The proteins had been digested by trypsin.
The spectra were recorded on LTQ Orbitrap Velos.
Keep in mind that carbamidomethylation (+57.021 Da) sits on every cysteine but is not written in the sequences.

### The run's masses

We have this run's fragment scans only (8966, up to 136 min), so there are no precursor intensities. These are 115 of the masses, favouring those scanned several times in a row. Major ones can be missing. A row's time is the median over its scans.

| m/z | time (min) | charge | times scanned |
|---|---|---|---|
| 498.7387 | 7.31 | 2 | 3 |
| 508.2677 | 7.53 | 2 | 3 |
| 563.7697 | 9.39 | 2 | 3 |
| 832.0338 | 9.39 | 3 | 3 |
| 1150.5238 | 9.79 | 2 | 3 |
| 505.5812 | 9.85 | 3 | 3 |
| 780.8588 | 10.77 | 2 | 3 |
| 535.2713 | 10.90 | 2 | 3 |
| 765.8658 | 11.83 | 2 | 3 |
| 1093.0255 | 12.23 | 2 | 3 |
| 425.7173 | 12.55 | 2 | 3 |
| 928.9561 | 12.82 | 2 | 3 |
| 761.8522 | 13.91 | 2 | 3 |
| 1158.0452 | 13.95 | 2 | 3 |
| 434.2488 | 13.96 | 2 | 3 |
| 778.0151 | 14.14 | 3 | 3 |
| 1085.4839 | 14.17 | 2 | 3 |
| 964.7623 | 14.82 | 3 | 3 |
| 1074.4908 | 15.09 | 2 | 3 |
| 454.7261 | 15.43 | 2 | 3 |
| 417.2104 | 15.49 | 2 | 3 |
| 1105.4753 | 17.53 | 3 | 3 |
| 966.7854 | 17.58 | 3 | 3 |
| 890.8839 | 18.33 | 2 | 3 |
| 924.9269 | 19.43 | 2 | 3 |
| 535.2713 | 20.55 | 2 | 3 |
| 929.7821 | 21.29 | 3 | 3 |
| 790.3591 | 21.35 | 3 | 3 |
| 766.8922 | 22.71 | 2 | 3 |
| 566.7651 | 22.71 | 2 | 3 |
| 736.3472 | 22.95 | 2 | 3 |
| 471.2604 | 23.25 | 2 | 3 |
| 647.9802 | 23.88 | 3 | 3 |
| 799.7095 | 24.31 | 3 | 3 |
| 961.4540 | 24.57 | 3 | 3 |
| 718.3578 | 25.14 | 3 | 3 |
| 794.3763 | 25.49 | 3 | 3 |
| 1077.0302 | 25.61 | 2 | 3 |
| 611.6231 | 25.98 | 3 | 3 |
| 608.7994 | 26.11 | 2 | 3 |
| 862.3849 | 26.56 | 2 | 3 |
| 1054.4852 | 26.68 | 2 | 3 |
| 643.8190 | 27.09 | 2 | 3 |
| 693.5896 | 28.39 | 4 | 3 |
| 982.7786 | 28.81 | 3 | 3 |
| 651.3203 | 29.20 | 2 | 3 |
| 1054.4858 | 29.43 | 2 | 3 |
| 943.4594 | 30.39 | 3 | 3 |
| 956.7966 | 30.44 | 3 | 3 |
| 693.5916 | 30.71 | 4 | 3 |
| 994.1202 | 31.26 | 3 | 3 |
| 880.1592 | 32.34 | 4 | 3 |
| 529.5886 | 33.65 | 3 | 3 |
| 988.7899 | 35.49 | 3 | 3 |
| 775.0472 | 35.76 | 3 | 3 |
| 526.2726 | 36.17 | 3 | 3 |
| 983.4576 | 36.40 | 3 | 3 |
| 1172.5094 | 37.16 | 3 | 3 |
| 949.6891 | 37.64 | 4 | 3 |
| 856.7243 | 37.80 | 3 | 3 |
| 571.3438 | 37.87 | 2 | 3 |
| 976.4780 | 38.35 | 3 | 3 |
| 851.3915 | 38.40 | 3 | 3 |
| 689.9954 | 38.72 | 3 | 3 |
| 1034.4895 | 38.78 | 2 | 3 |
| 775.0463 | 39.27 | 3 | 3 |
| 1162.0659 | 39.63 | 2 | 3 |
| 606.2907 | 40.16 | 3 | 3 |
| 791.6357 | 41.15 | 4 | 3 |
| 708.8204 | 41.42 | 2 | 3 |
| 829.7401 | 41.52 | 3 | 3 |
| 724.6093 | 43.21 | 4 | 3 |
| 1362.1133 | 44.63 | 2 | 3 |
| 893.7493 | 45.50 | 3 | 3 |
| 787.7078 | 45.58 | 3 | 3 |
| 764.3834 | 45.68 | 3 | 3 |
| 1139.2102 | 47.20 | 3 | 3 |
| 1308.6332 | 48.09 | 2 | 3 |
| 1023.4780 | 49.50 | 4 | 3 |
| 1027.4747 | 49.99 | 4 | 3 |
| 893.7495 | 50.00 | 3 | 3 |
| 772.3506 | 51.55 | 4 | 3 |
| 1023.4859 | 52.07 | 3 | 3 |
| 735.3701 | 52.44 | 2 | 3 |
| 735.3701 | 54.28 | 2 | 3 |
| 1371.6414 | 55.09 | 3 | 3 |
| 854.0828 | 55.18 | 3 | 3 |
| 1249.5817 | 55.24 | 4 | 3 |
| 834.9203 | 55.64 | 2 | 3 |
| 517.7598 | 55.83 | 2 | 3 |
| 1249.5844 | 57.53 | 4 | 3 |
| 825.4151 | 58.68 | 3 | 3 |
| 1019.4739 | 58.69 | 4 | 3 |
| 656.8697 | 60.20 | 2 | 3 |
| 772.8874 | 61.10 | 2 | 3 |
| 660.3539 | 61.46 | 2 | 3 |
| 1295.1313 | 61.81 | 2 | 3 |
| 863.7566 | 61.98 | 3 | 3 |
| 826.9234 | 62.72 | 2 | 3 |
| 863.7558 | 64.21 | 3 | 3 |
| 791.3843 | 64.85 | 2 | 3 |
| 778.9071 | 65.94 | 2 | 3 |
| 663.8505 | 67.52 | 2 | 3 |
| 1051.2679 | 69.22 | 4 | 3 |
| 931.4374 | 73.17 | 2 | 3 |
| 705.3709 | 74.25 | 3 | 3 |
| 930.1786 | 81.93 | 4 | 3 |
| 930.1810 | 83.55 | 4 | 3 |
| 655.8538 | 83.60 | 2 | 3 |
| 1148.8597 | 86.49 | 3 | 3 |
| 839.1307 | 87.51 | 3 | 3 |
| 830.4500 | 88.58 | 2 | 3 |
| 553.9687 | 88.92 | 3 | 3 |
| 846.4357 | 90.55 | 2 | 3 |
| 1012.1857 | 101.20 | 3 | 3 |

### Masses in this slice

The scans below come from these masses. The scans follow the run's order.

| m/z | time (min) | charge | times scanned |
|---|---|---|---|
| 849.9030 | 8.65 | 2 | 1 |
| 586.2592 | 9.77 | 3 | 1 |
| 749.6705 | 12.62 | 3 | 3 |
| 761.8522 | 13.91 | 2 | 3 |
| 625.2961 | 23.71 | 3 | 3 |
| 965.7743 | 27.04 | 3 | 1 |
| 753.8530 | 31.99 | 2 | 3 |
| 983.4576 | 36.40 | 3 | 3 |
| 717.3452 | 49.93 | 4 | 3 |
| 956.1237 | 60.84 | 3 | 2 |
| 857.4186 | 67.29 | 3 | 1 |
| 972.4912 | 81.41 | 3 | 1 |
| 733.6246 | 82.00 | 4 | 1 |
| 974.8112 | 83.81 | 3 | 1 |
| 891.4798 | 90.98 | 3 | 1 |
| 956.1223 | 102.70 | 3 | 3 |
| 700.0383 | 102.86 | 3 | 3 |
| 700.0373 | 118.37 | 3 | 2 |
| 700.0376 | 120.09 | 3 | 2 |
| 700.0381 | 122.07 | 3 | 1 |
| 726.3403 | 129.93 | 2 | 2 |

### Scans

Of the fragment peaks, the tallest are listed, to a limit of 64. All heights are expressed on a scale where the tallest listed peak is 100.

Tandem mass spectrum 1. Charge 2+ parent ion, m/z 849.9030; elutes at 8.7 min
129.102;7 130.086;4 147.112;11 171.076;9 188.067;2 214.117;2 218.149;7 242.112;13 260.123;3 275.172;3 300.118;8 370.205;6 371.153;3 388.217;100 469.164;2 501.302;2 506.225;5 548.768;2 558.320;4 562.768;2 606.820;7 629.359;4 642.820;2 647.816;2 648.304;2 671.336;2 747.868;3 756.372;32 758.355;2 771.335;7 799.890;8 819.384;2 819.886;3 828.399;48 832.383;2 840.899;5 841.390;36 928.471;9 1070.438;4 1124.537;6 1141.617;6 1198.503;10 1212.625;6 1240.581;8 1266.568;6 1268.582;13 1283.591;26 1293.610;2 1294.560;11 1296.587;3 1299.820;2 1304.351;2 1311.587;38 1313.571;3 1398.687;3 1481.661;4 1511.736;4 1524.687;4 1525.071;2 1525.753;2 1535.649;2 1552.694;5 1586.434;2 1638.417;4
Identified fragments:
m/z 147.112: y1
m/z 218.149: y2
m/z 275.172: y3
m/z 388.217: y4
m/z 671.336: y7
m/z 1311.587: b14
m/z 1481.661: b16
m/z 1552.694: b17
m/z 129.102: y1-H2O
m/z 130.086: y1-NH3
m/z 506.225: b11-NH3²⁺
m/z 1294.560: b14-NH3
m/z 1535.649: b17-NH3
m/z 1283.591: a14
m/z 840.899: precursor-H2O²⁺
m/z 841.390: precursor-NH3²⁺
m/z 171.076: internal P[Oxidation]G
m/z 242.112: internal P[Oxidation]GA
m/z 300.118: internal GEP[Oxidation]
m/z 371.153: internal EP[Oxidation]GA
Possible identities:
1. GRP[Oxidation]GADGGRGMPGEP[Oxidation]GAK 30%
2. something unlisted 70%

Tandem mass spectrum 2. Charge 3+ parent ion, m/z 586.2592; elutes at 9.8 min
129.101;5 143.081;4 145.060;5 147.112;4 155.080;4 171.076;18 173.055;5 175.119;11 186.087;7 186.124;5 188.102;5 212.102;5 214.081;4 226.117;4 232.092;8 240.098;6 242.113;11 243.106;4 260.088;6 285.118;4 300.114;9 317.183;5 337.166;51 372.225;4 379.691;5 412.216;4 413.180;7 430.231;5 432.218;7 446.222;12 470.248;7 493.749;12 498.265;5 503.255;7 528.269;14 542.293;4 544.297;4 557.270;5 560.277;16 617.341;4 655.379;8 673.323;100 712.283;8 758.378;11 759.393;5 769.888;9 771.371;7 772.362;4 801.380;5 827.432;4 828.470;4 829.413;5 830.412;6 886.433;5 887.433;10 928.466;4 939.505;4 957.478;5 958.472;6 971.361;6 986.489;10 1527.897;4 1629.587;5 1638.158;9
Identified fragments:
m/z 175.119: y1
m/z 432.218: y4
m/z 503.255: y5
m/z 560.277: y6
m/z 673.323: y7
m/z 337.166: y7²⁺
m/z 957.478: y10
m/z 173.055: b2
m/z 260.088: b3
m/z 971.361: b11
m/z 145.060: a2
m/z 232.092: a3
m/z 143.081: internal AA
m/z 171.076: internal P[Oxidation]G
m/z 186.087: internal AN
m/z 242.113: internal P[Oxidation]GA
m/z 243.106: internal GAN
m/z 413.180: internal P[Oxidation]GANG
Possible identities:
1. DGSP[Oxidation]GEP[Oxidation]GANGLP[Oxidation]GAAGER 70%
2. something unlisted 30%

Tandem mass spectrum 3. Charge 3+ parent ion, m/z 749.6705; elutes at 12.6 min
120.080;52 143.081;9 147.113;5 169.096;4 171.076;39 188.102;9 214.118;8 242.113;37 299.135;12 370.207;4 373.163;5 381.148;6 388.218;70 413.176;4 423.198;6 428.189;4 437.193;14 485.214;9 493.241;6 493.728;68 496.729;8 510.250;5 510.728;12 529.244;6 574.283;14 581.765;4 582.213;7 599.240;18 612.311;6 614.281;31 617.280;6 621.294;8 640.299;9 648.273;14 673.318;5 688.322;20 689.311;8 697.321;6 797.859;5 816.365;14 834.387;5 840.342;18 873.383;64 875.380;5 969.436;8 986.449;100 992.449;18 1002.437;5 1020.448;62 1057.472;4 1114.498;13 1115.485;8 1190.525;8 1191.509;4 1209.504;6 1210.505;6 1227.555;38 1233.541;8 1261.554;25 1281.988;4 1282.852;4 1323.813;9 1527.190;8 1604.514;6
Identified fragments:
m/z 147.113: y1
m/z 388.218: y4
m/z 574.283: y6
m/z 688.322: y7
m/z 986.449: y10
m/z 493.728: y10²⁺
m/z 1057.472: y11
m/z 529.244: y11²⁺
m/z 1114.498: y12
m/z 1227.555: y13
m/z 614.281: y13²⁺
m/z 381.148: b4
m/z 648.273: b7
m/z 373.163: b8²⁺
m/z 816.365: b9
m/z 873.383: b10
m/z 437.193: b10²⁺
m/z 1020.448: b11
m/z 510.728: b11²⁺
m/z 1190.525: b13
m/z 1261.554: b14
m/z 370.207: y4-H2O
m/z 969.436: y10-NH3
m/z 485.214: y10-NH3²⁺
m/z 428.189: b10-H2O²⁺
m/z 1002.437: b11-H2O
m/z 1115.485: b12-H2O
m/z 992.449: a11
m/z 143.081: internal P[Oxidation]G-CO
m/z 169.096: internal PA
m/z 171.076: internal P[Oxidation]G
m/z 242.113: internal P[Oxidation]GA
m/z 299.135: internal P[Oxidation]GQ
m/z 413.176: internal P[Oxidation]GQN
m/z 493.241: internal PP[Oxidation]GPAG
m/z 599.240: internal P[Oxidation]GQNGE
m/z 120.080: immonium F
Possible identities:
1. GEHGPP[Oxidation]GPAGFP[Oxidation]GAP[Oxidation]GQNGEP[Oxidation]GAK 70%
2. something unlisted 30%

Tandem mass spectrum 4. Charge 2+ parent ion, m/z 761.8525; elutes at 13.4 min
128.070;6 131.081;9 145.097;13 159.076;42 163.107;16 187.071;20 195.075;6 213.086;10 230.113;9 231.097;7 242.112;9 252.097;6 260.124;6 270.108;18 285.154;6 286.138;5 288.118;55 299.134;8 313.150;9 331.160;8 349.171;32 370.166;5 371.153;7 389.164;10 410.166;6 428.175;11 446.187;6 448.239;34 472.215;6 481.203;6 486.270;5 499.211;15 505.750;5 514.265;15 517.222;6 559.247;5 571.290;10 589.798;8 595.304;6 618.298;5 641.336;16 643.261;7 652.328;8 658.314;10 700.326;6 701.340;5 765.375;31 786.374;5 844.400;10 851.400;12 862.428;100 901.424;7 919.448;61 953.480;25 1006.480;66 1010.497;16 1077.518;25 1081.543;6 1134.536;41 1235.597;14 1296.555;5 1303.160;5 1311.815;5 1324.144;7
Identified fragments: none
Possible identities: unidentified

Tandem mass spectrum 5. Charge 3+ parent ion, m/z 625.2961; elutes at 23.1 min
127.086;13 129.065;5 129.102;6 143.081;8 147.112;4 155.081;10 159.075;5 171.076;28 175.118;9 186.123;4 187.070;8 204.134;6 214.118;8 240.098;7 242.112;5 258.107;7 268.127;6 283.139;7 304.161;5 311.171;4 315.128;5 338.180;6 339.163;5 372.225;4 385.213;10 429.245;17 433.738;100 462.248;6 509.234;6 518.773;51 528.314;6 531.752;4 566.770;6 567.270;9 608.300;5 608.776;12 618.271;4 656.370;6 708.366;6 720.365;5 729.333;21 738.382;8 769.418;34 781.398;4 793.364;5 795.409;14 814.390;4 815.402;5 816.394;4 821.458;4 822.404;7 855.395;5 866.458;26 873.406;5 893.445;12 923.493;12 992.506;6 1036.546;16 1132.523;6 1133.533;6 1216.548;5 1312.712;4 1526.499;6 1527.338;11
Identified fragments:
m/z 175.118: y1
m/z 656.370: y6
m/z 769.418: y7
m/z 385.213: y7²⁺
m/z 866.458: y8
m/z 433.738: y8²⁺
m/z 923.493: y9
m/z 462.248: y9²⁺
m/z 1036.546: y10
m/z 793.364: b17²⁺
m/z 720.365: y14-NH3²⁺
Possible identities:
1. DGTSGHP[Oxidation]GP[Oxidation]IGPP[Oxidation]GPRGNR 35%
2. something unlisted 65%

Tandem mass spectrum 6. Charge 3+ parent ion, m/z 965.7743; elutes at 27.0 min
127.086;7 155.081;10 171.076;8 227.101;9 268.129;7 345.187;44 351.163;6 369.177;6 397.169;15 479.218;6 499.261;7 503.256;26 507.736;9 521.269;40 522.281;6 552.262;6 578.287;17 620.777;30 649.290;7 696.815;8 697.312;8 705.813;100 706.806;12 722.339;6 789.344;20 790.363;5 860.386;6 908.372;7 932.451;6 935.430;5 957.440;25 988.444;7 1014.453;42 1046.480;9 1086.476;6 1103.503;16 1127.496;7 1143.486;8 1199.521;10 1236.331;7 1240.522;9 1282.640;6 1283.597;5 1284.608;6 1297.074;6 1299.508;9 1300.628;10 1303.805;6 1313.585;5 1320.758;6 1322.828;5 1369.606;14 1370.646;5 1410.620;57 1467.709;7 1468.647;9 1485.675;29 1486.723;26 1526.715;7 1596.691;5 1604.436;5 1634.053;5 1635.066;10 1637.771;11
Identified fragments:
m/z 345.187: y3
m/z 503.256: y5
m/z 789.344: y8
m/z 860.386: y9
m/z 957.440: y10
m/z 479.218: y10²⁺
m/z 1014.453: y11
m/z 507.736: y11²⁺
m/z 1143.486: y12
m/z 620.777: y13²⁺
m/z 649.290: y14²⁺
m/z 1410.620: y15
m/z 705.813: y15²⁺
m/z 1596.691: y17
m/z 155.081: b2
m/z 268.129: b3
m/z 521.269: b6
m/z 578.287: b7
m/z 932.451: b11
m/z 1046.480: b12
m/z 1103.503: b13
m/z 1485.675: b17
m/z 696.815: y15-H2O²⁺
m/z 697.312: y15-NH3²⁺
m/z 1086.476: b13-NH3
m/z 1467.709: b17-H2O
m/z 1468.647: b17-NH3
m/z 1637.771: b19-H2O
m/z 127.086: a2
m/z 171.076: internal P[Oxidation]G
m/z 227.101: internal PE
m/z 397.169: internal EP[Oxidation]GP
Possible identities:
1. GPP[Oxidation]GPVGP[Oxidation]PGSNGPVGEP[Oxidation]GPEGPAGNDGTP[Oxidation]GR 50%
2. GPPGP[Oxidation]VGPP[Oxidation]GSNGPVGEP[Oxidation]GPEGPAGNDGTP[Oxidation]GR 20%
3. something unlisted 30%

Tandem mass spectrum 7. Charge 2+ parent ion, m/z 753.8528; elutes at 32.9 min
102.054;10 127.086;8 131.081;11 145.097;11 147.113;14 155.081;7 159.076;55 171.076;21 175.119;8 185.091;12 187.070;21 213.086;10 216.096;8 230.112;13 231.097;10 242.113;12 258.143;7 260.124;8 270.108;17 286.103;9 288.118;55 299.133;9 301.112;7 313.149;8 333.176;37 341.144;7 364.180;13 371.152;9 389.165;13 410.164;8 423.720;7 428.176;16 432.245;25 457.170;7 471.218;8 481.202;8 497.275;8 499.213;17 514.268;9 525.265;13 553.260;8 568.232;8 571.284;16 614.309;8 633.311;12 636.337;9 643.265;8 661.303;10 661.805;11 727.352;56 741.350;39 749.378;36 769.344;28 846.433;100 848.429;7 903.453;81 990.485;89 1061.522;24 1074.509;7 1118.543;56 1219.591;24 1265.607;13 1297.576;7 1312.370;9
Identified fragments:
m/z 147.113: y1
m/z 333.176: y3
m/z 432.245: y4
m/z 636.337: y6
m/z 749.378: y7
m/z 846.433: y8
m/z 423.720: y8²⁺
m/z 903.453: y9
m/z 990.485: y10
m/z 1061.522: y11
m/z 1118.543: y12
m/z 1219.591: y13
m/z 159.076: b2
m/z 288.118: b3
m/z 389.165: b4
m/z 258.143: y2-H2O
m/z 270.108: b3-H2O
m/z 371.152: b4-H2O
m/z 428.176: b5-H2O
m/z 499.213: b6-H2O
m/z 643.265: b8-H2O
m/z 131.081: a2
m/z 260.124: a3
m/z 127.086: internal GP-CO
m/z 155.081: internal GP
m/z 171.076: internal P[Oxidation]G
m/z 187.070: internal GE
m/z 213.086: internal ET-H2O
m/z 216.096: internal GAS
m/z 230.112: internal TGA
m/z 231.097: internal ET
m/z 242.113: internal SGP
m/z 313.149: internal ASGP
m/z 514.268: internal PP[Oxidation]GFV
m/z 571.284: internal PP[Oxidation]GFVG
m/z 102.054: immonium E
Possible identities:
1. TGETGASGPP[Oxidation]GFVGEK 90%

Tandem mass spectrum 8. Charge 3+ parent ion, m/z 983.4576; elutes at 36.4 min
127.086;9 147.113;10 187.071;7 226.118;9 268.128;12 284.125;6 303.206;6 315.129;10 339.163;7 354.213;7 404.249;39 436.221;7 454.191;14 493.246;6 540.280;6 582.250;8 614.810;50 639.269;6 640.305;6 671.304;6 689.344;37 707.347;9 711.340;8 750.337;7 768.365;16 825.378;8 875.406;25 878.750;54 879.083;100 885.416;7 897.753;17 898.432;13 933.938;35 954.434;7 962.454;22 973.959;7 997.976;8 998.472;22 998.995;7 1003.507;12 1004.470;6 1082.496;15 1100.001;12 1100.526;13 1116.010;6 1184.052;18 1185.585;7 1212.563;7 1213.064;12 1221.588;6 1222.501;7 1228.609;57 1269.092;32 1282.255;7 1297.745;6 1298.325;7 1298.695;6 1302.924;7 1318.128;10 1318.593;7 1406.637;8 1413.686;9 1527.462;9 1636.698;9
Identified fragments:
m/z 147.113: y1
m/z 303.206: y3
m/z 404.249: y4
m/z 689.344: y7
m/z 875.406: y9
m/z 1003.507: y10
m/z 1228.609: y13
m/z 614.810: y13²⁺
m/z 1413.686: y15
m/z 707.347: y15²⁺
m/z 885.416: y19²⁺
m/z 933.938: y20²⁺
m/z 962.454: y21²⁺
m/z 997.976: y22²⁺
m/z 1100.001: y24²⁺
m/z 1184.052: y26²⁺
m/z 1212.563: y27²⁺
m/z 1269.092: y28²⁺
m/z 897.753: y30³⁺
m/z 187.071: b2
m/z 315.129: b4
m/z 582.250: b7
m/z 750.337: b9
m/z 954.434: b11
m/z 1082.496: b13
m/z 493.246: y10-H2O²⁺
m/z 226.118: internal QP
m/z 268.128: internal GPP[Oxidation]
m/z 339.163: internal AGPP[Oxidation]
m/z 354.213: internal PGAK
m/z 454.191: internal PP[Oxidation]GAD
m/z 1213.064: y27²⁺ M+1
Possible identities:
1. GEAGPP[Oxidation]GPAGFAGPP[Oxidation]GADGQPGAKGEP[Oxidation]GDTGVK 75%
2. something unlisted 25%

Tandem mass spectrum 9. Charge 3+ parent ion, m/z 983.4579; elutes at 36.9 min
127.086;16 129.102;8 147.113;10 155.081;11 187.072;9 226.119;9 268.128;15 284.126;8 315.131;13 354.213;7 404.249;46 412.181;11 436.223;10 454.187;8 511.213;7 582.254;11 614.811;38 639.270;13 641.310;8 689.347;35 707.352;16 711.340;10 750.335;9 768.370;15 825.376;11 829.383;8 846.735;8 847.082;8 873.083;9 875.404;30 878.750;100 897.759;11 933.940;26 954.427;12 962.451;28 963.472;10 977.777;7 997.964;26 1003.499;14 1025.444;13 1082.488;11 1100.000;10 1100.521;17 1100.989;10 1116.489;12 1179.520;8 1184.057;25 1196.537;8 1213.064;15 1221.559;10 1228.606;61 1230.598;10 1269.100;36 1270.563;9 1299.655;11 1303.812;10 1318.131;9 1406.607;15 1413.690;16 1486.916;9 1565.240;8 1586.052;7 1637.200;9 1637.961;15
Identified fragments:
m/z 147.113: y1
m/z 404.249: y4
m/z 689.347: y7
m/z 875.404: y9
m/z 1003.499: y10
m/z 1228.606: y13
m/z 614.811: y13²⁺
m/z 1413.690: y15
m/z 707.352: y15²⁺
m/z 933.940: y20²⁺
m/z 962.451: y21²⁺
m/z 997.964: y22²⁺
m/z 1100.000: y24²⁺
m/z 1184.057: y26²⁺
m/z 1269.100: y28²⁺
m/z 897.759: y30³⁺
m/z 187.072: b2
m/z 315.131: b4
m/z 412.181: b5
m/z 582.254: b7
m/z 750.335: b9
m/z 954.427: b11
m/z 1082.488: b13
m/z 1179.520: b14
m/z 129.102: y1-H2O
m/z 977.777: precursor-NH3³⁺
m/z 127.086: internal GP-CO
m/z 155.081: internal GP
m/z 226.119: internal QP
m/z 268.128: internal GPP[Oxidation]
m/z 354.213: internal PGAK
m/z 511.213: internal PP[Oxidation]GADG
Possible identities:
1. GEAGPP[Oxidation]GPAGFAGPP[Oxidation]GADGQPGAKGEP[Oxidation]GDTGVK 70%
2. something unlisted 30%

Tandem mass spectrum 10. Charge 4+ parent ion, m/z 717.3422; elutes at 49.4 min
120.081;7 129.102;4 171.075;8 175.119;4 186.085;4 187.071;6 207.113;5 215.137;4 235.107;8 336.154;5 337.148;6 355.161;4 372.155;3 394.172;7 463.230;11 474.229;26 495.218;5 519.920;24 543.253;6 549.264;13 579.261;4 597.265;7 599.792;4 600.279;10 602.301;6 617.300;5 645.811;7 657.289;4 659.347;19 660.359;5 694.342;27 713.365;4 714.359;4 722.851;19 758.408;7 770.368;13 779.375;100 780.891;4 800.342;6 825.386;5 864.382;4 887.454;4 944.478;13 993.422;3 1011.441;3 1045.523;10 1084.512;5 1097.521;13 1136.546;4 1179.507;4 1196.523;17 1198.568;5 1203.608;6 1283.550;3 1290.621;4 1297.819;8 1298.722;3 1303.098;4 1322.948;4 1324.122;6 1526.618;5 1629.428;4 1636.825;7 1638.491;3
Identified fragments:
m/z 175.119: y1
m/z 474.229: y4
m/z 659.347: y6
m/z 758.408: y7
m/z 887.454: y8
m/z 944.478: y9
m/z 1045.523: y10
m/z 602.301: y12²⁺
m/z 1290.621: y13
m/z 645.811: y13²⁺
m/z 694.342: y14²⁺
m/z 463.230: y14³⁺
m/z 722.851: y15²⁺
m/z 779.375: y16²⁺
m/z 519.920: y16³⁺
m/z 187.071: b2
m/z 372.155: b4
m/z 597.265: b7
m/z 864.382: b10
m/z 1011.441: b11
m/z 1196.523: b13
m/z 770.368: y16-H2O²⁺
m/z 1179.507: b13-NH3
m/z 171.075: internal P[Oxidation]G
m/z 186.085: internal QG
m/z 355.161: internal P[Oxidation]GPS
m/z 543.253: internal PP[Oxidation]GFQ
m/z 600.279: internal PP[Oxidation]GFQG
m/z 120.081: immonium F
Possible identities:
1. GEQGPAGPP[Oxidation]GFQGLP[Oxidation]GPSGTTGEVGKP[Oxidation]GER 70%
2. something unlisted 30%

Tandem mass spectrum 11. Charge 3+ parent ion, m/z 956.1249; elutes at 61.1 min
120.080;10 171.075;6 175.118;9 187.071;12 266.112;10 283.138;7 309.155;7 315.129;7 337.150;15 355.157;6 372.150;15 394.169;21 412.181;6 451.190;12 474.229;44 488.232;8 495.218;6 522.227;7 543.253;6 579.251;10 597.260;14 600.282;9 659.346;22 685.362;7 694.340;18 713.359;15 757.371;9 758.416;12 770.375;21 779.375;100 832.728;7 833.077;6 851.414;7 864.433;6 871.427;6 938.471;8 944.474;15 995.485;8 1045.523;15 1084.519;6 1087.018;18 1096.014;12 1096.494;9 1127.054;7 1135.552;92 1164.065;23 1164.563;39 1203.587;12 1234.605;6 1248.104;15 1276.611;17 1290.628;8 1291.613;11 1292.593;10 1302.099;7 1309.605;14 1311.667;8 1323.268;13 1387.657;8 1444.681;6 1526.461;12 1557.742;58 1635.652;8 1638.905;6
Identified fragments:
m/z 175.118: y1
m/z 474.229: y4
m/z 659.346: y6
m/z 758.416: y7
m/z 944.474: y9
m/z 1045.523: y10
m/z 1203.587: y12
m/z 1290.628: y13
m/z 1387.657: y14
m/z 694.340: y14²⁺
m/z 1444.681: y15
m/z 1557.742: y16
m/z 779.375: y16²⁺
m/z 864.433: y18²⁺
m/z 1087.018: y22²⁺
m/z 1135.552: y23²⁺
m/z 1164.065: y24²⁺
m/z 1248.104: y26²⁺
m/z 1276.611: y27²⁺
m/z 851.414: y27³⁺
m/z 187.071: b2
m/z 315.129: b3
m/z 372.150: b4
m/z 597.260: b7
m/z 1309.605: b14
m/z 770.375: y16-H2O²⁺
m/z 1127.054: y23-NH3²⁺
m/z 451.190: b5-H2O
m/z 522.227: b6-H2O
m/z 579.251: b7-H2O
m/z 1291.613: b14-H2O
m/z 1292.593: b14-NH3
m/z 171.075: internal P[Oxidation]G
m/z 283.138: internal QGP
m/z 355.157: internal P[Oxidation]GPS
m/z 412.181: internal EQGP
m/z 543.253: internal PP[Oxidation]GFQ
m/z 120.080: immonium F
m/z 1164.563: y24²⁺ M+1
Possible identities:
1. GEQGPAGPP[Oxidation]GFQGLP[Oxidation]GPSGTTGEVGKP[Oxidation]GER 70%
2. something unlisted 30%

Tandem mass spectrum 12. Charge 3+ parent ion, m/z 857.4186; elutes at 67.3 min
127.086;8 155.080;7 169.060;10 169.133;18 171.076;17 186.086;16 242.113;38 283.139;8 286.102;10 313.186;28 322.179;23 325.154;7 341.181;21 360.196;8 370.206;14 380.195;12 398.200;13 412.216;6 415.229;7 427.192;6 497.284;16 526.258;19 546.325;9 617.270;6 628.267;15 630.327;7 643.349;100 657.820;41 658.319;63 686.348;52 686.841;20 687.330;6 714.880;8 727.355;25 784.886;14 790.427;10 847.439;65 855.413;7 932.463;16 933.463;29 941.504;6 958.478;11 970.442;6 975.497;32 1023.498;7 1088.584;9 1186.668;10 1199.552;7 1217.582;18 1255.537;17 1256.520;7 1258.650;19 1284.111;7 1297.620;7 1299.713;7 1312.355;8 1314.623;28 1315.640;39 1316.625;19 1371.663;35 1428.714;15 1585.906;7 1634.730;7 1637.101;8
Identified fragments:
m/z 360.196: y3
m/z 643.349: y6
m/z 322.179: y6²⁺
m/z 790.427: y7
m/z 847.439: y8
m/z 975.497: y9
m/z 1088.584: y10
m/z 1258.650: y12
m/z 686.348: y13²⁺
m/z 1428.714: y14
m/z 186.086: b2
m/z 427.192: b5
m/z 526.258: b6
m/z 1199.552: b13
m/z 958.478: y9-NH3
m/z 169.060: b2-NH3
m/z 242.113: internal P[Oxidation]GA
m/z 283.139: internal GPQ
m/z 341.181: internal P[Oxidation]GAV
m/z 398.200: internal P[Oxidation]GAVG
m/z 412.216: internal P[Oxidation]GLQ
m/z 617.270: internal PQGYNG
Possible identities:
1. GQP[Oxidation]GAVGPQGYNGP[Oxidation]P[Oxidation]GLQGFP[Oxidation]GLQGR 35%
2. something unlisted 65%

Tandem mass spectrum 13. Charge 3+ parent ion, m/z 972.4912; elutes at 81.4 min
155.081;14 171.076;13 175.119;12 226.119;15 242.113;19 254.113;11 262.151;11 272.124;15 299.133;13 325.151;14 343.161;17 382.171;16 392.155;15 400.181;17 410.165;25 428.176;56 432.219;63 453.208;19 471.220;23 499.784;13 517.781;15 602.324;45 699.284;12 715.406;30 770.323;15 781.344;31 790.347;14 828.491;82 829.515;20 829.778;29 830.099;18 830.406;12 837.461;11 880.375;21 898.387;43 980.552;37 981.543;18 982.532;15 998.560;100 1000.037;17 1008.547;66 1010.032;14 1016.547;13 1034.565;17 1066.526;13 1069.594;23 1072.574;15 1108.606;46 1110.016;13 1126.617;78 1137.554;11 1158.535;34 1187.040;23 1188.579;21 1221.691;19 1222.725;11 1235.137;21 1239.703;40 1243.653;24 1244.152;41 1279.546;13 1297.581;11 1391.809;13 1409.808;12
Identified fragments:
m/z 175.119: y1
m/z 262.151: y2
m/z 432.219: y4
m/z 602.324: y6
m/z 715.406: y7
m/z 828.491: y8
m/z 998.560: y10
m/z 499.784: y10²⁺
m/z 1069.594: y11
m/z 1126.617: y12
m/z 1239.703: y13
m/z 1409.808: y15
m/z 155.081: b2
m/z 242.113: b3
m/z 299.133: b4
m/z 428.176: b5
m/z 770.323: b9
m/z 898.387: b11
m/z 980.552: y10-H2O
m/z 1108.606: y12-H2O
m/z 1221.691: y13-H2O
m/z 837.461: y18-H2O²⁺
m/z 410.165: b5-H2O
m/z 880.375: b11-H2O
m/z 400.181: a5
m/z 171.076: internal P[Oxidation]G
m/z 226.119: internal PQ
m/z 254.113: internal P[Oxidation]GT-H2O
m/z 272.124: internal P[Oxidation]GT
m/z 343.161: internal P[Oxidation]GTA
m/z 471.220: internal P[Oxidation]GTAGA
Possible identities:
1. GPSGEP[Oxidation]GTAGAPGTAGPQGLLGAP[Oxidation]GILGLP[Oxidation]GSR 40%
2. something unlisted 60%

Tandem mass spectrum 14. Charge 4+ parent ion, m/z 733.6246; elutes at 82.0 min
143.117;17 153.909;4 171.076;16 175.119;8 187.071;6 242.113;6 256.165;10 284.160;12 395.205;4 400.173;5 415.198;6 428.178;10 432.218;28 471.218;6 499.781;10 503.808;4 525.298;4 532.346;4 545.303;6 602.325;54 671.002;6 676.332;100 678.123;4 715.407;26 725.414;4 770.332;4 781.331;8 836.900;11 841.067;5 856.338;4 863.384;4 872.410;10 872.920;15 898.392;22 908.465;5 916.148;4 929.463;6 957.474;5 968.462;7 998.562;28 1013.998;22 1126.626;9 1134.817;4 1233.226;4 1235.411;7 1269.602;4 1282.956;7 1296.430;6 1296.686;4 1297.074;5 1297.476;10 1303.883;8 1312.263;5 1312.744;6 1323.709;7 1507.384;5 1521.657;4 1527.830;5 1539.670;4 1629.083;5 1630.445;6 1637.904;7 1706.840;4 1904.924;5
Identified fragments:
m/z 175.119: y1
m/z 432.218: y4
m/z 545.303: y5
m/z 602.325: y6
m/z 715.407: y7
m/z 998.562: y10
m/z 499.781: y10²⁺
m/z 1126.626: y12
m/z 242.113: b3
m/z 428.178: b5
m/z 770.332: b9
m/z 898.392: b11
m/z 415.198: y4-NH3
m/z 284.160: internal P[Oxidation]GI
m/z 471.218: internal P[Oxidation]GTAGA
Possible identities:
1. GPSGEP[Oxidation]GTAGAP[Oxidation]GTAGPQGLLGAP[Oxidation]GILGLP[Oxidation]GSR 35%
2. something unlisted 65%

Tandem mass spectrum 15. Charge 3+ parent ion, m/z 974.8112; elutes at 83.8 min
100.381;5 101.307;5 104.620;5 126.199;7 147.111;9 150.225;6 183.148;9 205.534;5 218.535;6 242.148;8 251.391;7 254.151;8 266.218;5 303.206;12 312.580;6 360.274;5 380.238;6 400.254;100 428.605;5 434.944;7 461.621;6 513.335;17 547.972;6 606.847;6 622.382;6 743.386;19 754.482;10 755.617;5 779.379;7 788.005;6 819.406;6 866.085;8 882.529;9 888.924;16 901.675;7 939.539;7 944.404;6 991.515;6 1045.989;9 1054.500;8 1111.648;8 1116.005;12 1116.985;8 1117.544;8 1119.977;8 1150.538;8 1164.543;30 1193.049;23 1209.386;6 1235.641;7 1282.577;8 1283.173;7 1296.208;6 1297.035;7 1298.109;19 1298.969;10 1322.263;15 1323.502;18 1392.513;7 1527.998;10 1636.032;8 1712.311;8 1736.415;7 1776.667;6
Identified fragments:
m/z 147.111: y1
m/z 303.206: y3
m/z 400.254: y4
m/z 513.335: y5
m/z 754.482: y7
m/z 882.529: y8
m/z 1111.648: y10
m/z 254.151: internal PGV
Possible identities:
1. SSVGETVYGGSDELSDDITQQQLLPGVK 90%

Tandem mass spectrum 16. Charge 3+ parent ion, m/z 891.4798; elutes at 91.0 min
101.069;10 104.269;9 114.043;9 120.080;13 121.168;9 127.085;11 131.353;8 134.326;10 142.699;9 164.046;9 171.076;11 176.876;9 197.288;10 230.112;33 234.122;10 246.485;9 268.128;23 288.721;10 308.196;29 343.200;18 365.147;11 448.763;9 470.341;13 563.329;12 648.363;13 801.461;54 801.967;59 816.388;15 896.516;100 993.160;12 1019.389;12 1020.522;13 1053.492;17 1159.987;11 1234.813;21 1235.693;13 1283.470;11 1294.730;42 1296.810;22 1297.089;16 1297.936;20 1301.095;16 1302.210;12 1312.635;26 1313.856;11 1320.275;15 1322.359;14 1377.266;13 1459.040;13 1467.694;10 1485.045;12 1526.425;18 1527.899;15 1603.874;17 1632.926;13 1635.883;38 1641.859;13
Identified fragments:
m/z 470.341: y4
m/z 896.516: y8
m/z 448.763: y8²⁺
m/z 1294.730: y12
m/z 801.461: y15²⁺
m/z 230.112: b2
m/z 343.200: b3
m/z 816.388: b7
m/z 1053.492: b10-H2O
m/z 308.196: internal PPL
m/z 101.069: immonium Q
m/z 801.967: y15²⁺ M+1
Possible identities:
1. TQLWASEPGTPPLPTSLPSQNPILK 90%

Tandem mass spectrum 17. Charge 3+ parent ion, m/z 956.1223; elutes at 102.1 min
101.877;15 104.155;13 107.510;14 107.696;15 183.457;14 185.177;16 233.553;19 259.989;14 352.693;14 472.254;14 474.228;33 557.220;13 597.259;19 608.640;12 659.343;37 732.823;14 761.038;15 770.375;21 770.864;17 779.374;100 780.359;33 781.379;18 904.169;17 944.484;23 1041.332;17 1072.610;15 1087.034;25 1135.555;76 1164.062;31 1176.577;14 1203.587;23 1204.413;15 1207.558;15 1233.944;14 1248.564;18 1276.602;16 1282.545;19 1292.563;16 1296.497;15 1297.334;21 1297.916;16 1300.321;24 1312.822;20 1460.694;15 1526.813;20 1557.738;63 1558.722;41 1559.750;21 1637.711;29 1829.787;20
Identified fragments:
m/z 474.228: y4
m/z 659.343: y6
m/z 944.484: y9
m/z 1203.587: y12
m/z 1557.738: y16
m/z 779.374: y16²⁺
m/z 1087.034: y22²⁺
m/z 1135.555: y23²⁺
m/z 1164.062: y24²⁺
m/z 1276.602: y27²⁺
m/z 597.259: b7
m/z 770.375: y16-H2O²⁺
m/z 770.864: y16-NH3²⁺
m/z 1558.722: b17-H2O
Possible identities:
1. GEQGPAGPP[Oxidation]GFQGLP[Oxidation]GPSGTTGEVGKP[Oxidation]GER 30%
2. GEQGPAGPP[Oxidation]GFQGLPGP[Oxidation]SGTTGEVGKP[Oxidation]GER 10%
3. something unlisted 60%

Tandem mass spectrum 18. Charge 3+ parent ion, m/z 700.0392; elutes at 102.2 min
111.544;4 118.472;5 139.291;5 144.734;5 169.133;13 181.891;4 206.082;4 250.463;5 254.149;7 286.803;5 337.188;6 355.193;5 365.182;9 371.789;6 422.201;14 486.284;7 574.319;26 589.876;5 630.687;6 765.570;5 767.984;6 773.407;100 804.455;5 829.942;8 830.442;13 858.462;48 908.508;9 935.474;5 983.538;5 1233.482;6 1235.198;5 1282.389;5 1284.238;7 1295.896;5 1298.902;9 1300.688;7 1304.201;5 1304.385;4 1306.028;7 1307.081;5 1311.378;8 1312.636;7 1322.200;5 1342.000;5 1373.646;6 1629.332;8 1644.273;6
Identified fragments:
m/z 574.319: y12²⁺
m/z 773.407: y16²⁺
m/z 829.942: y17²⁺
m/z 858.462: y18²⁺
m/z 365.182: b4-H2O
m/z 422.201: b5-H2O
m/z 254.149: internal GPV
m/z 830.442: y17²⁺ M+1
Possible identities:
1. EGPVGLP[Oxidation]GIDGRP[Oxidation]GPIGPAGPR 30%
2. something unlisted 70%

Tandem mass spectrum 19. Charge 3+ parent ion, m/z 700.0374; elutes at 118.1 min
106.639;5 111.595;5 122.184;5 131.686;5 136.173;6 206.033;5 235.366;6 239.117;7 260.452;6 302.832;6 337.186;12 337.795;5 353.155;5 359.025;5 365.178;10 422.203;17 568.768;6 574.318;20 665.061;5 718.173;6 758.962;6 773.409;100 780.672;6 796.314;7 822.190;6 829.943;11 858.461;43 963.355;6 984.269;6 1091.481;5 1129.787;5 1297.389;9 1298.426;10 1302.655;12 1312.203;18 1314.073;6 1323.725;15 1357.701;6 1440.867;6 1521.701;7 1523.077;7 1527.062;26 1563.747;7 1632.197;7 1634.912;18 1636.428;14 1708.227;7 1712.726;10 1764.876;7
Identified fragments:
m/z 574.318: y12²⁺
m/z 773.409: y16²⁺
m/z 829.943: y17²⁺
m/z 858.461: y18²⁺
m/z 365.178: b4-H2O
m/z 422.203: b5-H2O
Possible identities:
1. EGPVGLP[Oxidation]GIDGRP[Oxidation]GPIGPAGPR 30%
2. something unlisted 70%

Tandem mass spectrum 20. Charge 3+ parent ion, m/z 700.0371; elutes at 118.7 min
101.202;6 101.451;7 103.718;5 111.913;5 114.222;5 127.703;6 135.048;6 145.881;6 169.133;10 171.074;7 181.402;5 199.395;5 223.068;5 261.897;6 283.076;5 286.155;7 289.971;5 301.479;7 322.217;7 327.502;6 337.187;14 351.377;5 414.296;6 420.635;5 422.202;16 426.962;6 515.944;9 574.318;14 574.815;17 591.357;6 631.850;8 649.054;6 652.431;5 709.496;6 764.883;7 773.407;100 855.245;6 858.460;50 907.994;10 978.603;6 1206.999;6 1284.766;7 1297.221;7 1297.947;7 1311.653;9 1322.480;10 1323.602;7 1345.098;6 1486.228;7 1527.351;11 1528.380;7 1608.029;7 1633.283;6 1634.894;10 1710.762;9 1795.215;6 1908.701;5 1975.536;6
Identified fragments:
m/z 574.318: y12²⁺
m/z 773.407: y16²⁺
m/z 858.460: y18²⁺
m/z 907.994: y19²⁺
m/z 764.883: y16-NH3²⁺
m/z 422.202: b5-H2O
m/z 574.815: y12²⁺ M+1
Possible identities:
1. EGPVGLP[Oxidation]GIDGRP[Oxidation]GPIGPAGPR 30%
2. something unlisted 70%

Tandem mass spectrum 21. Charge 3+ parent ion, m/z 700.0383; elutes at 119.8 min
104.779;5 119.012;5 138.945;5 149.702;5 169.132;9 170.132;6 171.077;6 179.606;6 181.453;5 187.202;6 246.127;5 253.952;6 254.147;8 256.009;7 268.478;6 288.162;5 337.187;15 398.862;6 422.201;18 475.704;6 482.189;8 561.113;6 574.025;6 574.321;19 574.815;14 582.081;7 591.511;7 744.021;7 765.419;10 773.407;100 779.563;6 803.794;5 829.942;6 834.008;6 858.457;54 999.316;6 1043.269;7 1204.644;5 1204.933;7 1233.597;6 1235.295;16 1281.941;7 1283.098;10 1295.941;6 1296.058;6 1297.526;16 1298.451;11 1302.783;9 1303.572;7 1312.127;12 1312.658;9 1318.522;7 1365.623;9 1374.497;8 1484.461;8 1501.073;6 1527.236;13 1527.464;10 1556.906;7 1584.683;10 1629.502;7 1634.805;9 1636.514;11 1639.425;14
Identified fragments:
m/z 574.321: y12²⁺
m/z 773.407: y16²⁺
m/z 829.942: y17²⁺
m/z 858.457: y18²⁺
m/z 422.201: b5-H2O
Possible identities:
1. EGPVGLP[Oxidation]GIDGRP[Oxidation]GPIGPAGPR 25%
2. EGPVGLP[Oxidation]GIDGRPGPIGPAGP[Oxidation]R 5%
3. something unlisted 70%

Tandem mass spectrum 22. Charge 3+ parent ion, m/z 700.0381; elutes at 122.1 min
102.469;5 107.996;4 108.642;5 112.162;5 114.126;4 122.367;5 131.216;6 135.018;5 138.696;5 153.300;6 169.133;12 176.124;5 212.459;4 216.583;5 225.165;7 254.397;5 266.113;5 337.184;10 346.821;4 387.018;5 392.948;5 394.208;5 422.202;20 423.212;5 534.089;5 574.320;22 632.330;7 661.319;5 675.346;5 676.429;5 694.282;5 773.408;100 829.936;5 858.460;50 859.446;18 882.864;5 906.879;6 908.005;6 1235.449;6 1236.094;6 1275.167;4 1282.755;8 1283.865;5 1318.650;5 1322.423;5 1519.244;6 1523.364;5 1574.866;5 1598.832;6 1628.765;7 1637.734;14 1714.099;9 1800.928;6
Identified fragments:
m/z 574.320: y12²⁺
m/z 773.408: y16²⁺
m/z 829.936: y17²⁺
m/z 858.460: y18²⁺
m/z 908.005: y19²⁺
m/z 266.113: b3-H2O
m/z 422.202: b5-H2O
Possible identities:
1. EGPVGLP[Oxidation]GIDGRP[Oxidation]GPIGPAGPR 30%
2. something unlisted 70%

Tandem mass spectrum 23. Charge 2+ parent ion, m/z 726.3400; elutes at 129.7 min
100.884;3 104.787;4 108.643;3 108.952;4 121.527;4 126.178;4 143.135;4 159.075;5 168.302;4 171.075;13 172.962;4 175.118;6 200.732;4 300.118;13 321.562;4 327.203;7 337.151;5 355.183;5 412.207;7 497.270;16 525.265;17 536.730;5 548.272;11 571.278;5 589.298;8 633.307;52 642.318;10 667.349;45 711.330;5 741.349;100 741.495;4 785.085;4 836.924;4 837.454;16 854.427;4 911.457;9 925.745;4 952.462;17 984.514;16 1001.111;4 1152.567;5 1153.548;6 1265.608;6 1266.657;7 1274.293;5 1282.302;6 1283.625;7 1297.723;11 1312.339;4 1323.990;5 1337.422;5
Identified fragments:
m/z 175.118: y1
m/z 571.278: y5
m/z 741.349: y7
m/z 854.427: y8
m/z 911.457: y9
m/z 548.272: y11²⁺
m/z 1152.567: y12
m/z 1265.608: y13
m/z 633.307: y13²⁺
m/z 300.118: b3
m/z 711.330: b8
m/z 159.075: a2
m/z 171.075: internal P[Oxidation]G
m/z 525.265: internal P[Oxidation]GPSGL
Possible identities:
1. GEP[Oxidation]GPSGLP[Oxidation]GPP[Oxidation]GER 70%
2. something unlisted 30%

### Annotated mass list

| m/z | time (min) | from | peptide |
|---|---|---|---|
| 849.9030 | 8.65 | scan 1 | GRP[Oxidation]GADGGRGMPGEP[Oxidation]GAK (only a guess) |
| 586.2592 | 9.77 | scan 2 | DGSP[Oxidation]GEP[Oxidation]GANGLP[Oxidation]GAAGER (uncertain) |
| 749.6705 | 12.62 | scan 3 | GEHGPP[Oxidation]GPAGFP[Oxidation]GAP[Oxidation]GQNGEP[Oxidation]GAK (uncertain) |
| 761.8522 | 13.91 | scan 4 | unlabelled |
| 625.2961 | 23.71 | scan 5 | DGTSGHP[Oxidation]GP[Oxidation]IGPP[Oxidation]GPRGNR (only a guess) |
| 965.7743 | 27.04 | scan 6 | GPP[Oxidation]GPVGP[Oxidation]PGSNGPVGEP[Oxidation]GPEGPAGNDGTP[Oxidation]GR (only a guess) |
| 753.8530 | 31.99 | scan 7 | TGETGASGPP[Oxidation]GFVGEK |
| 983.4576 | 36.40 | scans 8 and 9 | GEAGPP[Oxidation]GPAGFAGPP[Oxidation]GADGQPGAKGEP[Oxidation]GDTGVK (uncertain) |
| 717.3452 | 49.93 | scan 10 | GEQGPAGPP[Oxidation]GFQGLP[Oxidation]GPSGTTGEVGKP[Oxidation]GER (uncertain) |
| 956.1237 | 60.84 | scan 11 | GEQGPAGPP[Oxidation]GFQGLP[Oxidation]GPSGTTGEVGKP[Oxidation]GER (uncertain) |
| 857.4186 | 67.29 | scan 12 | GQP[Oxidation]GAVGPQGYNGP[Oxidation]P[Oxidation]GLQGFP[Oxidation]GLQGR (only a guess) |
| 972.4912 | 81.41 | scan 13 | GPSGEP[Oxidation]GTAGAPGTAGPQGLLGAP[Oxidation]GILGLP[Oxidation]GSR (only a guess) |
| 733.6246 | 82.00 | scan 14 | GPSGEP[Oxidation]GTAGAP[Oxidation]GTAGPQGLLGAP[Oxidation]GILGLP[Oxidation]GSR (only a guess) |
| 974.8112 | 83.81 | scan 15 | SSVGETVYGGSDELSDDITQQQLLPGVK |
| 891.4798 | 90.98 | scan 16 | TQLWASEPGTPPLPTSLPSQNPILK |
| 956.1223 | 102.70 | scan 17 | GEQGPAGPP[Oxidation]GFQGLP[Oxidation]GPSGTTGEVGKP[Oxidation]GER (only a guess) |
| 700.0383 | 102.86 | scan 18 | EGPVGLP[Oxidation]GIDGRP[Oxidation]GPIGPAGPR (only a guess) |
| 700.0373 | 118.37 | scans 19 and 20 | EGPVGLP[Oxidation]GIDGRP[Oxidation]GPIGPAGPR (only a guess) |
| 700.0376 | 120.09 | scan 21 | EGPVGLP[Oxidation]GIDGRP[Oxidation]GPIGPAGPR (only a guess) |
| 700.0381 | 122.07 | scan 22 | EGPVGLP[Oxidation]GIDGRP[Oxidation]GPIGPAGPR (only a guess) |
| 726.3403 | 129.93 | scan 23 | GEP[Oxidation]GPSGLP[Oxidation]GPP[Oxidation]GER (uncertain) |